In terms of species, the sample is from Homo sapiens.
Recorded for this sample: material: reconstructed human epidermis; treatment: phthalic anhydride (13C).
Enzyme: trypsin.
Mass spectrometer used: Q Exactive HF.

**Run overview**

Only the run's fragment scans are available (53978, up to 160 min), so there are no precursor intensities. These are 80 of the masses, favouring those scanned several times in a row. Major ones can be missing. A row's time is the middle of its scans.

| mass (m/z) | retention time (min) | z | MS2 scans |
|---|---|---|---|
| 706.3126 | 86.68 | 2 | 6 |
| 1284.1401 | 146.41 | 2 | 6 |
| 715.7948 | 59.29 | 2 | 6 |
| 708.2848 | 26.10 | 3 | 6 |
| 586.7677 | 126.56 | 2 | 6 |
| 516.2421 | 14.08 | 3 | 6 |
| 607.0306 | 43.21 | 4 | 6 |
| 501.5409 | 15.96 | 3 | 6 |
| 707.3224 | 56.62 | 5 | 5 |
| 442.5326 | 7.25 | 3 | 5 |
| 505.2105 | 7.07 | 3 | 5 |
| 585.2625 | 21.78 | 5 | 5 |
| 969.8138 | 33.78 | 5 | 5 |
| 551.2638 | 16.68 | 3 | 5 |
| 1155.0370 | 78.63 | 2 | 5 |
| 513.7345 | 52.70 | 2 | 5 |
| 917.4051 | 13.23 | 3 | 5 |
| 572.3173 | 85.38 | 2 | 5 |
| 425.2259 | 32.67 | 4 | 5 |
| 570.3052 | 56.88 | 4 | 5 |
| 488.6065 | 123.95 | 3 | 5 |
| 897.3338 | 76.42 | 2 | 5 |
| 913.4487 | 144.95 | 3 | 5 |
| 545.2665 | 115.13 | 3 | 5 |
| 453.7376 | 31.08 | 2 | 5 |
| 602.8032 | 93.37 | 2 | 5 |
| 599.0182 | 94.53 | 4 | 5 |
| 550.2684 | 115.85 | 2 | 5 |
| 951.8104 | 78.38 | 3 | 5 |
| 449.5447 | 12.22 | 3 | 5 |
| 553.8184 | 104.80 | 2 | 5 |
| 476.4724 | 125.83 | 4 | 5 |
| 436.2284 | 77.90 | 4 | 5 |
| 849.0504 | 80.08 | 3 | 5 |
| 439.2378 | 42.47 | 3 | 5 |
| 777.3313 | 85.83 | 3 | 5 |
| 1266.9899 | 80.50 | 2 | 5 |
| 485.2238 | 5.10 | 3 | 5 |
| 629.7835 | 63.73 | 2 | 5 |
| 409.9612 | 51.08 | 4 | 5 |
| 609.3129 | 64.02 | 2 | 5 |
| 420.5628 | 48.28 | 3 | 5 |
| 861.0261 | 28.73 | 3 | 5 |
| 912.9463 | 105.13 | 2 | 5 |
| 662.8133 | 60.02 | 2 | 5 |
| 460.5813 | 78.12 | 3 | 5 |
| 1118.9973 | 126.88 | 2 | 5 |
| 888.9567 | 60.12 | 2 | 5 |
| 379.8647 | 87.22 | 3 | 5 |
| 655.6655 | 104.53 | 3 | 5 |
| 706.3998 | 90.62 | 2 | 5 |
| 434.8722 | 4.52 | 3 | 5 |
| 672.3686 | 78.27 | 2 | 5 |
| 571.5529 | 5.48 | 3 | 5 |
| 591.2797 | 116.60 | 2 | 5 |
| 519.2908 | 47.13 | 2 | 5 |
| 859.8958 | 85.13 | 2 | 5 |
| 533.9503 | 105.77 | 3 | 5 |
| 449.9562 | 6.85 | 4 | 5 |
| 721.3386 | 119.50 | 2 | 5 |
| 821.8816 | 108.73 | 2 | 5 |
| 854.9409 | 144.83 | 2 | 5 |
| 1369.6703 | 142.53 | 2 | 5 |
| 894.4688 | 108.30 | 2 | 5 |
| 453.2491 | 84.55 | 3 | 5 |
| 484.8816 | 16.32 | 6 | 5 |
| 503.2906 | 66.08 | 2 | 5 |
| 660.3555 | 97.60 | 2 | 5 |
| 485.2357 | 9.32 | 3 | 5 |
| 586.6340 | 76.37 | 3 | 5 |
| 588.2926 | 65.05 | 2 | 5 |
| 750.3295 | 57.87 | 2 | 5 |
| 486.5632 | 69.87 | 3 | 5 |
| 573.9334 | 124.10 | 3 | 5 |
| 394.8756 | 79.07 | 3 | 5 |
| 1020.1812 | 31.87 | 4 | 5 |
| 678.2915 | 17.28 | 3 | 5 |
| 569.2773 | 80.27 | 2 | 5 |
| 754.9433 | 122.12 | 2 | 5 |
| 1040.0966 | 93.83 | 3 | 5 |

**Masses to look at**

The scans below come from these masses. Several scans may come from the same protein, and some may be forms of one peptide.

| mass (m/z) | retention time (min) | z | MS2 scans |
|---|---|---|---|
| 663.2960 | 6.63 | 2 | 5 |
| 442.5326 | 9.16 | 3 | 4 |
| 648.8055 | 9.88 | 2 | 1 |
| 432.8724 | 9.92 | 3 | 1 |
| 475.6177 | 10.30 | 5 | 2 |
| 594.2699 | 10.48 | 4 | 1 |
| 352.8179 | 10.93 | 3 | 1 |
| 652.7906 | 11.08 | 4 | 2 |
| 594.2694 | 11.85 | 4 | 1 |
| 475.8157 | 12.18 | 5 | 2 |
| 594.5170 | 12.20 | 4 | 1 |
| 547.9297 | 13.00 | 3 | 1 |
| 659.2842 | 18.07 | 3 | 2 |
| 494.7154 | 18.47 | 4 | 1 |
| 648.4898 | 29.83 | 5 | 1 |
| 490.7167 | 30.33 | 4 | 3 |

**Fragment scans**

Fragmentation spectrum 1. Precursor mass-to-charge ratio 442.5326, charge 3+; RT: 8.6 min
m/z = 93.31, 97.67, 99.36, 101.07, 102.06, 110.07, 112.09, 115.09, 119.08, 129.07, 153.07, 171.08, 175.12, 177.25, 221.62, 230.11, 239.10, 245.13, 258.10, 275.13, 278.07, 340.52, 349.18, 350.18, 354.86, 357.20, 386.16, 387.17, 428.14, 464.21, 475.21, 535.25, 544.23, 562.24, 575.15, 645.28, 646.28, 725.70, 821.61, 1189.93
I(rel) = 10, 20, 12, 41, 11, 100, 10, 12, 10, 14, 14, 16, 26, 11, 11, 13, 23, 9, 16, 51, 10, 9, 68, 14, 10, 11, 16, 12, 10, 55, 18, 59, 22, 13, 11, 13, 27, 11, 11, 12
Peak identities: 175.12 y1 +R, 349.18 y3 +SS, 464.21 y4 +D, 535.25 y5 +A, 275.13 b2 +HH, 475.21 b4 +EA, 562.24 b5 +S, 245.13 y2-NH3, 646.28 y6-NH3, 386.16 b3-H2O, 544.23 b5-H2O, 645.28 b6-H2O, 387.17 b7-H2O^2, 101.07 immonium Q, 102.06 immonium E, 110.07 immonium H, 112.09 immonium R-NH3
Best hit: HHEASTQADSSR
Confidence: confident, 99%

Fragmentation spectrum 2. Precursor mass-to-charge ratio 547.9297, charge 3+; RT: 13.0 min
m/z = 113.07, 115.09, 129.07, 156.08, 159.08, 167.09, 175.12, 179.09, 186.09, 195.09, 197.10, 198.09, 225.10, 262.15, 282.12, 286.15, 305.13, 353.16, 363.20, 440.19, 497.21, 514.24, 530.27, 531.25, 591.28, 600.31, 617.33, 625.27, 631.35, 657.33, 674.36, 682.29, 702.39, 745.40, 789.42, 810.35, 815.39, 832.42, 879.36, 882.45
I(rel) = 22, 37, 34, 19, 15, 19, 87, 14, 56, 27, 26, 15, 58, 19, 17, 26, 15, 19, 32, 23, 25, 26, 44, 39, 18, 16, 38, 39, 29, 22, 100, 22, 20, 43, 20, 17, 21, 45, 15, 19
Peak identities: 175.12 y1 +R, 262.15 y2 +S, 363.20 y3 +T, 617.33 y5 +PR(cit), 674.36 y6 +G, 745.40 y7 +A, 832.42 y8 +S, 225.10 b2 +HS, 353.16 b3 +Q, 440.19 b4 +S, 497.21 b5 +G, 625.27 b6 +Q, 682.29 b7 +G, 810.35 b8 +Q, 600.31 y5-NH3, 657.33 y6-NH3, 815.39 y8-NH3, 879.36 b9-H2O, 197.10 a2, 129.07 AG internal, 159.08 SA internal, 186.09 GQ internal
Best hit: HSQSGQGQSAGPR(cit)TSR
Confidence: probable, 90%

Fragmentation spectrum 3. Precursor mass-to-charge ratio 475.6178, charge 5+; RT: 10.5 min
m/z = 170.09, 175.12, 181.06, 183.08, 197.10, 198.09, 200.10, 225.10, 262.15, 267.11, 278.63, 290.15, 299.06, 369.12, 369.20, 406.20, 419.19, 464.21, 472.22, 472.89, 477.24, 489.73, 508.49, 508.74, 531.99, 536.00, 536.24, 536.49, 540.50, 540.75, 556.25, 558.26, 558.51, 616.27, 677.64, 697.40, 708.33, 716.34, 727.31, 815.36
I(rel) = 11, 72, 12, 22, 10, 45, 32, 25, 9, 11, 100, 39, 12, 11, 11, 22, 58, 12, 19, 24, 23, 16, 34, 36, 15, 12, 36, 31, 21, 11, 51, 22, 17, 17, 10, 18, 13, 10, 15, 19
Peak identities: 175.12 y1 +R, 290.15 y2 +D, 419.19 y3 +E, 556.25 y4 +H, 278.63 y4^2, 489.73 y8^2, 558.26 y9^2 +H, 708.33 y12^2 +GSR, 464.21 y20^5, 198.09 b3-H2O, 472.22 p-NH3^5, 197.10 SH-CO internal, 200.10 AQ internal, 225.10 SH internal, 267.11 HE internal
Best hit: GSAQEQSRDGSRHPTSHHEDR
Confidence: probable, 90%

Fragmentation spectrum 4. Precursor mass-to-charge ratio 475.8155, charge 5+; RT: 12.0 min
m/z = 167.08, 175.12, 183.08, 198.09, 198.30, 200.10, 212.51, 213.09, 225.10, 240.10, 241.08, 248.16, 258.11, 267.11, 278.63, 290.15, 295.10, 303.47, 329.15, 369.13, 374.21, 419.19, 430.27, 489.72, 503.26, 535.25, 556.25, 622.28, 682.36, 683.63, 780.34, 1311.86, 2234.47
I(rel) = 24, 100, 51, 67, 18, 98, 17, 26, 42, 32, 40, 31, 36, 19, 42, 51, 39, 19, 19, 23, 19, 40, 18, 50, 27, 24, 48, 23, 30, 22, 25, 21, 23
Peak identities: 175.12 y1 +R, 290.15 y2 +D, 419.19 y3 +E, 556.25 y4 +H, 278.63 y4^2, 780.34 y6 +SH, 489.72 y8^2 +PT, 198.09 b3-H2O
Best hit: GSAQ(deam)EQSRDGSRHPTSHHEDR
Confidence: possible, 40%
Lower-ranked matches: GSAQEQ(deam)SRDGSRHPTSHHEDR, unlikely, 35%; GSAQEQSRDGSRHPTSHHEDR at M+1, unlikely, 15%

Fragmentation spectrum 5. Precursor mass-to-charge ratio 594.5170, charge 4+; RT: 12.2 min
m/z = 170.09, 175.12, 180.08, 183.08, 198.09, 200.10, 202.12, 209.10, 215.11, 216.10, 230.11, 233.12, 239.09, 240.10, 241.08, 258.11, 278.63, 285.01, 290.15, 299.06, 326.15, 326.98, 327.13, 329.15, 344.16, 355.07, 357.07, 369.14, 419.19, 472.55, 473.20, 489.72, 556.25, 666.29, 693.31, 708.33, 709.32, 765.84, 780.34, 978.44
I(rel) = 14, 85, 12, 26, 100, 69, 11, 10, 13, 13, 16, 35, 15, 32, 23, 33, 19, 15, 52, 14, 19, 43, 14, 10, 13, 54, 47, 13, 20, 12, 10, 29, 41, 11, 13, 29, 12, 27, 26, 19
Relative to scan 3, this peptide measures about 0.99 Da heavier. Shared peaks include that scan's y1, y2, y3, y4, y4^2, y8^2 and y12^2.
Peak identities: 175.12 y1 +R, 290.15 y2 +D, 419.19 y3 +E, 556.25 y4 +H, 278.63 y4^2, 693.31 y5 +H, 780.34 y6 +S, 978.44 y8 +PT, 489.72 y8^2, 708.33 y12^2, 472.55 y12^3, 765.84 y13^2 +D, 216.10 b3 +GSA, 344.16 b4 +Q, 473.20 b5 +E, 198.09 b3-H2O, 326.15 b4-H2O, 327.13 b4-NH3, 200.10 AQ internal, 230.11 QE-CO internal, 240.10 QE-H2O internal, 258.11 QE internal, 329.15 AQE internal
Best hit: GSAQEQSR(cit)DGSRHPTSHHEDR
Confidence: possible, 60%
Lower-ranked matches: GSAQEQSRDGSRHPTSHHEDR at M+1, unlikely, 15%; GSAQEQ(deam)SRDGSRHPTSHHEDR, unlikely, 10%

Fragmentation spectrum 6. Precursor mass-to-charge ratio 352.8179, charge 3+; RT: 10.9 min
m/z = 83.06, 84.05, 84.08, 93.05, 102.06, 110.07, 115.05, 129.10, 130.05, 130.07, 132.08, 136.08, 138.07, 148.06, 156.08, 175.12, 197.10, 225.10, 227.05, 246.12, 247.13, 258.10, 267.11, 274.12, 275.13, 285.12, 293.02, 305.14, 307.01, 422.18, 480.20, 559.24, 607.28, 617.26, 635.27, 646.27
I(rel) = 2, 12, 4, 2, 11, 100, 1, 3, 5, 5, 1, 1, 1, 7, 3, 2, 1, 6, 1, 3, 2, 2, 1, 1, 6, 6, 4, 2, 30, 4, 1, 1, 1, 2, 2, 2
Peak identities: 148.06 y1 +E, 285.12 y2 +H, 422.18 y3 +H, 559.24 y4 +H, 646.27 y5 +S, 225.10 b2 +HS, 635.27 b5 +WSH, 130.05 y1-H2O, 267.11 y2-H2O, 480.20 b4-H2O, 617.26 b5-H2O, 197.10 a2, 607.28 a5, 246.12 SW-CO internal, 247.13 HH-CO internal, 274.12 SW internal, 275.13 HH internal, 84.05 immonium E-H2O, 102.06 immonium E, 110.07 immonium H
Best hit: HSWSHHHE
Confidence: confident, 99%

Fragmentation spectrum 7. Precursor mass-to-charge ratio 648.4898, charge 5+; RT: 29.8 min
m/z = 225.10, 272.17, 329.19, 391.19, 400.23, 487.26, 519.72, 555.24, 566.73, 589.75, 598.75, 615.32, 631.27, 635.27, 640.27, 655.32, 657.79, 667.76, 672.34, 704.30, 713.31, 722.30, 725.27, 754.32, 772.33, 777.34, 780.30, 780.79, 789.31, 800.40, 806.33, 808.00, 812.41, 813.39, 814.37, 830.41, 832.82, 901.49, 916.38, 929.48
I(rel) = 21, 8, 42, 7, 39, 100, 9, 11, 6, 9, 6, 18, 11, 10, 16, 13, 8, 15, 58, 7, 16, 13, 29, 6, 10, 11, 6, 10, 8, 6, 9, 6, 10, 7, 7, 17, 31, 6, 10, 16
Peak identities: 272.17 y2 +PR, 329.19 y3 +G, 400.23 y4 +A, 487.26 y5 +S, 615.32 y6 +Q, 672.34 y7 +G, 800.40 y8 +Q, 225.10 b2 +HS, 635.27 b5 +WSH, 772.33 b6 +H, 519.72 b8^2 +HE, 555.24 b9^2 +A, 598.75 b10^2 +S, 713.31 b12^2 +TQ, 806.33 b14^2 +AD, 655.32 y7-NH3, 754.32 b6-H2O, 589.75 b10-H2O^2, 640.27 b11-H2O^2, 704.30 b12-H2O^2
Best hit: HSWSHHHEASTQADSSRHSQSGQGQSAGPR at M+1
Confidence: unlikely, 35%
Lower-ranked matches: HSWSHHHEASTQADSSR(cit)HSQSGQGQSAGPR, unlikely, 30%; HSWSHHHEASTQADSSRHSQ(deam)SGQGQSAGPR, unlikely, 15%

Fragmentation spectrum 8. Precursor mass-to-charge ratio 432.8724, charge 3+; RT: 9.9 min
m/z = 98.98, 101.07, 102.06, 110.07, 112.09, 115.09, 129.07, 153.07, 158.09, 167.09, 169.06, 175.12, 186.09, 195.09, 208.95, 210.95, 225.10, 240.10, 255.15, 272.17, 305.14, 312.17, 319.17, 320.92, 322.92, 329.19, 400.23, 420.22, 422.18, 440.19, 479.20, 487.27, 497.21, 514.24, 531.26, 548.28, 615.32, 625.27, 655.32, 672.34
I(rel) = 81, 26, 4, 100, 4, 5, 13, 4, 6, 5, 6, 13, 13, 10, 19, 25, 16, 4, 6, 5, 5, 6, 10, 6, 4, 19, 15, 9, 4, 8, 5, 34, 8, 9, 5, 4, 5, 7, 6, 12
Against scan 2, this peptide measures about 345.17 Da lighter. Recurring here: that scan's b2, b4, b5, b6 and y1. Moved by the same mass: that scan's y6 to 329.19 (y3 here), y7 to 400.23 (y4 here).
Peak identities: 175.12 y1 +R, 272.17 y2 +P, 329.19 y3 +G, 400.23 y4 +A, 487.27 y5 +S, 615.32 y6 +Q, 672.34 y7 +G, 225.10 b2 +HS, 440.19 b4 +QS, 497.21 b5 +G, 625.27 b6 +Q, 158.09 y1-NH3, 255.15 y2-NH3, 312.17 y3-NH3, 655.32 y7-NH3, 422.18 b4-H2O, 479.20 b5-H2O, 240.10 b5-H2O^2, 129.07 AG internal, 186.09 GQ internal, 101.07 immonium Q, 110.07 immonium H, 112.09 immonium R-NH3
Best hit: HSQSGQGQSAGPR
Confidence: confident, 99%

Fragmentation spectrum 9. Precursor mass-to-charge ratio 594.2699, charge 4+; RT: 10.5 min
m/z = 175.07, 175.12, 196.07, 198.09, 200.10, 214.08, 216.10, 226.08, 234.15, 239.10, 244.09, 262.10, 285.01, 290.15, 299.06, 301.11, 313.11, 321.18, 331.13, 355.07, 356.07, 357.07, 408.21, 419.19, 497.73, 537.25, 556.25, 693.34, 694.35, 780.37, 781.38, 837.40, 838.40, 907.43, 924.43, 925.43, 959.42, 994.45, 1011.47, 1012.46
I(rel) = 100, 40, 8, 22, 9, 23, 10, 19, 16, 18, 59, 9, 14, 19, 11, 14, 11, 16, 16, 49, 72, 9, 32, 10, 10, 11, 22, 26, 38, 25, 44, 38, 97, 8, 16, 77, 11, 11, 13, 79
Same neutral mass as scan 3, at another charge and at about the same time. Shared peaks include that scan's y1, y2, y3 and y4.
Peak identities: 175.12 y1 +R, 290.15 y2 +D, 419.19 y3 +E, 556.25 y4 +H, 216.10 b3 +GSA, 959.42 b9, 198.09 b3-H2O
Best hit: GSAQEQSRDGSRHPTSHHEDR
Confidence: probable, 90%

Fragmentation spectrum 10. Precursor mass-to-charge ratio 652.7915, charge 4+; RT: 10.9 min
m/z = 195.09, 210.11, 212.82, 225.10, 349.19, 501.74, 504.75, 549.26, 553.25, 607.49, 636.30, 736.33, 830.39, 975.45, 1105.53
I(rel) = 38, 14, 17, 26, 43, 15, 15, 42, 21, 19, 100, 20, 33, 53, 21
Peak identities: 349.19 y3 +SSR, 549.26 y5 +AE, 636.30 y6 +S, 830.39 y8 +GH, 553.25 b5, 975.45 b9, 195.09 GH internal, 225.10 SH internal
Best hit: DGSRHPTSHHEDRAGHGHSAESSR at M+1
Confidence: probable, 90%

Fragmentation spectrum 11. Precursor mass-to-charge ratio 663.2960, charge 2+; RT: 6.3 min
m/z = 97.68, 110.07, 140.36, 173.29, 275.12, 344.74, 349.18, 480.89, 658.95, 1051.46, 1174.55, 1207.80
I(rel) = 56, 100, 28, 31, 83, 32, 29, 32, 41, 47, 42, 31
Peak identities: 349.18 y3 +SSR, 1051.46 y10, 275.12 b2 +HH, 110.07 immonium H
Best hit: HHEASTQADSSR
Confidence: possible, 60%

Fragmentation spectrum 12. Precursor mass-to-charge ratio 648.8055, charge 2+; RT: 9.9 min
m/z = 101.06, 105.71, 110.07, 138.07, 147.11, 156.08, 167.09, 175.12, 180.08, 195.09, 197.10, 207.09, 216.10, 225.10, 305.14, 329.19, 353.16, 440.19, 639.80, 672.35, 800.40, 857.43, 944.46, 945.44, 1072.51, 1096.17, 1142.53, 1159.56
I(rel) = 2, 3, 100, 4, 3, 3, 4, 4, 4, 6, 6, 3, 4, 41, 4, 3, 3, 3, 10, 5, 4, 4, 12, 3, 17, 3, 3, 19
Same neutral mass as scan 8, in a different charge state and at about the same time. Shared peaks include that scan's b2, b4, y1, y3 and y7.
Peak identities: 175.12 y1 +R, 329.19 y3 +GP, 672.35 y7, 800.40 y8 +Q, 857.43 y9 +G, 944.46 y10 +S, 1072.51 y11 +Q, 1159.56 y12 +S, 225.10 b2 +HS, 353.16 b3 +Q, 440.19 b4 +S, 1142.53 y12-NH3, 207.09 b2-H2O, 197.10 a2, 639.80 p-H2O^2, 216.10 SQ internal, 110.07 immonium H
Best hit: HSQSGQGQSAGPR
Confidence: confident, 99%

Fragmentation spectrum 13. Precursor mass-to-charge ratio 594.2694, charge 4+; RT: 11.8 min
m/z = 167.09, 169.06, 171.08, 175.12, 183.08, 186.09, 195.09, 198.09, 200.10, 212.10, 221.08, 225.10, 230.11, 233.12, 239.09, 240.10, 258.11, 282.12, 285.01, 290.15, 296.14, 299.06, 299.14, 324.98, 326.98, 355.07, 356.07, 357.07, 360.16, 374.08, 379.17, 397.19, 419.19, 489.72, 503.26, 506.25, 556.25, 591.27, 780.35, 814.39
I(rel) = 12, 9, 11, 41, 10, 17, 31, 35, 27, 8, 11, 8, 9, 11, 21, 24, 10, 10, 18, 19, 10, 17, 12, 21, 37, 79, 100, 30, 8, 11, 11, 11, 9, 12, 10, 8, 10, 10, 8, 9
Same precursor as scan 9. Shared peaks include that scan's y1, y2, y3 and y4.
Peak identities: 175.12 y1 +R, 290.15 y2 +D, 419.19 y3 +E, 556.25 y4 +H, 186.09 y4^3, 489.72 y8^2, 198.09 b3-H2O
Best hit: GSAQEQSRDGSRHPTSHHEDR
Confidence: probable, 90%

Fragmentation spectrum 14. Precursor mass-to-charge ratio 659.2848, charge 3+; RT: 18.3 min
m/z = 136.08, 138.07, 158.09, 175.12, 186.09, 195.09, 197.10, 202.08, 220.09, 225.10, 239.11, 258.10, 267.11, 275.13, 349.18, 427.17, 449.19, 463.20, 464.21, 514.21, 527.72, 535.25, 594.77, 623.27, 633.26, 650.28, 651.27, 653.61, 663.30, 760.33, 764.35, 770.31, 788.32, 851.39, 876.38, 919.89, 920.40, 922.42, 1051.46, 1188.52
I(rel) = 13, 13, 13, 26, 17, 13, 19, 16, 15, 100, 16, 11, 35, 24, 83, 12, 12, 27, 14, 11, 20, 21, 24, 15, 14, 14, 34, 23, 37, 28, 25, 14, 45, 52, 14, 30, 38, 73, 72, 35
Compared with scan 1, the neutral mass is about 650.26 Da heavier. Shared peaks include that scan's y1, y3, y4 and y5.
Peak identities: 175.12 y1 +R, 349.18 y3 +SS, 464.21 y4 +D, 535.25 y5 +A, 663.30 y6 +Q, 764.35 y7 +T, 851.39 y8 +S, 922.42 y9 +A, 1051.46 y10 +E, 1188.52 y11 +H, 594.77 y11^2, 876.38 y15^2, 919.89 y16^2 +S, 225.10 b2 +HS, 427.17 b3 +W(ox), 514.21 b4 +S, 651.27 b5 +H, 788.32 b6 +H, 463.20 b7^2 +H, 527.72 b8^2 +E, 158.09 y1-NH3, 633.26 b5-H2O, 770.31 b6-H2O, 197.10 a2, 623.27 a5, 760.33 a6, 653.61 p-NH3^3, 239.11 HE-CO internal, 267.11 HE internal, 275.13 HH internal, 920.40 y16^2 13C
Best hit: HSW(ox)SHHHEASTQADSSR
Confidence: probable, 85%

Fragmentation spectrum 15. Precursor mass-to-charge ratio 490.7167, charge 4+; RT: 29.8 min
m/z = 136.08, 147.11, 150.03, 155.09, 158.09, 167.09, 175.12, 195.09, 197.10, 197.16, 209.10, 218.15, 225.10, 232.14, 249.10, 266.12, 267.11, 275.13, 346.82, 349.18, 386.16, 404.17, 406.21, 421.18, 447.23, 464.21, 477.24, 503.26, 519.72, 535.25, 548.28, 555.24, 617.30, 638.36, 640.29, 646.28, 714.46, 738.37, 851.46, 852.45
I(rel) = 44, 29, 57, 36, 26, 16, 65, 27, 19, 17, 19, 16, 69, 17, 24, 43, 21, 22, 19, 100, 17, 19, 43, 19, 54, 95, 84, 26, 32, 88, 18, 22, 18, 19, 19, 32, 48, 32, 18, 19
Relative to scan 14, the neutral mass is about 15.99 Da lighter. Shared peaks include scan 14's b2, y1, y3, y4 and y5. Moved by the same mass, divided by the ion's charge: scan 14's b8^2 to 519.72.
Peak identities: 175.12 y1 +R, 349.18 y3 +SS, 464.21 y4 +D, 535.25 y5 +A, 225.10 b2 +HS, 519.72 b8^2, 346.82 b8^3, 555.24 b9^2 +A, 158.09 y1-NH3, 646.28 y6-NH3, 197.10 a2, 249.10 HE-H2O internal, 267.11 HE internal, 275.13 HH internal, 386.16 HHE-H2O internal, 404.17 HHE internal
Best hit: HSWSHHHEASTQADSSR
Confidence: probable, 90%

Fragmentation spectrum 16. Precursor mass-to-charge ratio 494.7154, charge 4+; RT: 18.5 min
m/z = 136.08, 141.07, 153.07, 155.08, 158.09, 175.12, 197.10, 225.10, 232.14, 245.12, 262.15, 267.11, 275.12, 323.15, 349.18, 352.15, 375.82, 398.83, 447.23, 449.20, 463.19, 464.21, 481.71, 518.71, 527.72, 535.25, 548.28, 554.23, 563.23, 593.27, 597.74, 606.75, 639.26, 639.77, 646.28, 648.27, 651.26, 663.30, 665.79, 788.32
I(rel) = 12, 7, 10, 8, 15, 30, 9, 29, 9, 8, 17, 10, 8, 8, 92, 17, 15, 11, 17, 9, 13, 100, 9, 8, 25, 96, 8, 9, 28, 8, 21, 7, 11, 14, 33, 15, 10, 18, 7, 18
Peak identities: 175.12 y1 +R, 262.15 y2 +S, 349.18 y3 +S, 464.21 y4 +D, 535.25 y5 +A, 663.30 y6 +Q, 225.10 b2 +HS, 651.26 b5 +W(ox)SH, 788.32 b6 +H, 463.19 b7^2 +H, 527.72 b8^2 +E, 352.15 b8^3, 563.23 b9^2 +A, 375.82 b9^3, 606.75 b10^2 +S, 158.09 y1-NH3, 245.12 y2-NH3, 646.28 y6-NH3, 323.15 y6-H2O^2, 518.71 b8-H2O^2, 554.23 b9-H2O^2, 597.74 b10-H2O^2, 648.27 b11-H2O^2, 197.10 a2, 267.11 HE internal, 275.12 HH internal
Best hit: HSW(ox)SHHHEASTQADSSR
Confidence: possible, 50%
Lower-ranked matches: HSWSH(ox)HHEASTQADSSR, unlikely, 20%

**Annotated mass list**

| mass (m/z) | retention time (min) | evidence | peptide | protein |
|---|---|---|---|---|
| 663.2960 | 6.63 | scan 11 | HHEASTQADSSR (uncertain) | FLG, if the peptide is right |
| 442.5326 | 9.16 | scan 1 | HHEASTQADSSR | FLG |
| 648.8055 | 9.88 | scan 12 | HSQSGQGQSAGPR | FLG |
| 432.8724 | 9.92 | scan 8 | HSQSGQGQSAGPR | FLG |
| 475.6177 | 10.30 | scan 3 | GSAQEQSRDGSRHPTSHHEDR | FLG |
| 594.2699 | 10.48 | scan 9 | GSAQEQSRDGSRHPTSHHEDR | FLG |
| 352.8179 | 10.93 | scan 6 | HSWSHHHE | FLG |
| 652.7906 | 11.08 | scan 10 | DGSRHPTSHHEDRAGHGHSAESSR at M+1 | FLG |
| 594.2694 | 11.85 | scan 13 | GSAQEQSRDGSRHPTSHHEDR | FLG |
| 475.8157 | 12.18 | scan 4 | GSAQ(deam)EQSRDGSRHPTSHHEDR (uncertain) | FLG |
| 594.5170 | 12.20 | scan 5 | GSAQEQSR(cit)DGSRHPTSHHEDR (modification uncertain) | FLG |
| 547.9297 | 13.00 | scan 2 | HSQSGQGQSAGPR(cit)TSR | FLG |
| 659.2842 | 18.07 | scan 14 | HSW(ox)SHHHEASTQADSSR | FLG |
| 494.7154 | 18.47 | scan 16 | HSW(ox)SHHHEASTQADSSR (only a guess) | FLG, if the peptide is right |
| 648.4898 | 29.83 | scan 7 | HSWSHHHEASTQADSSRHSQSGQGQSAGPR at M+1 (only a guess) | FLG, if the peptide is right |
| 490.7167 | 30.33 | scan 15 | HSWSHHHEASTQADSSR | FLG |

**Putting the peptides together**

- Scans 1, 2, 3, 4, 5, 6, 8, 9, 10, 12, 13, 14 and 15: 7 peptides of Filaggrin (FLG, P20930). These scans cover residues 3501-3533 and 3565-3596 of its 4061 residues. Scans 7, 11 and 16 may belong here too.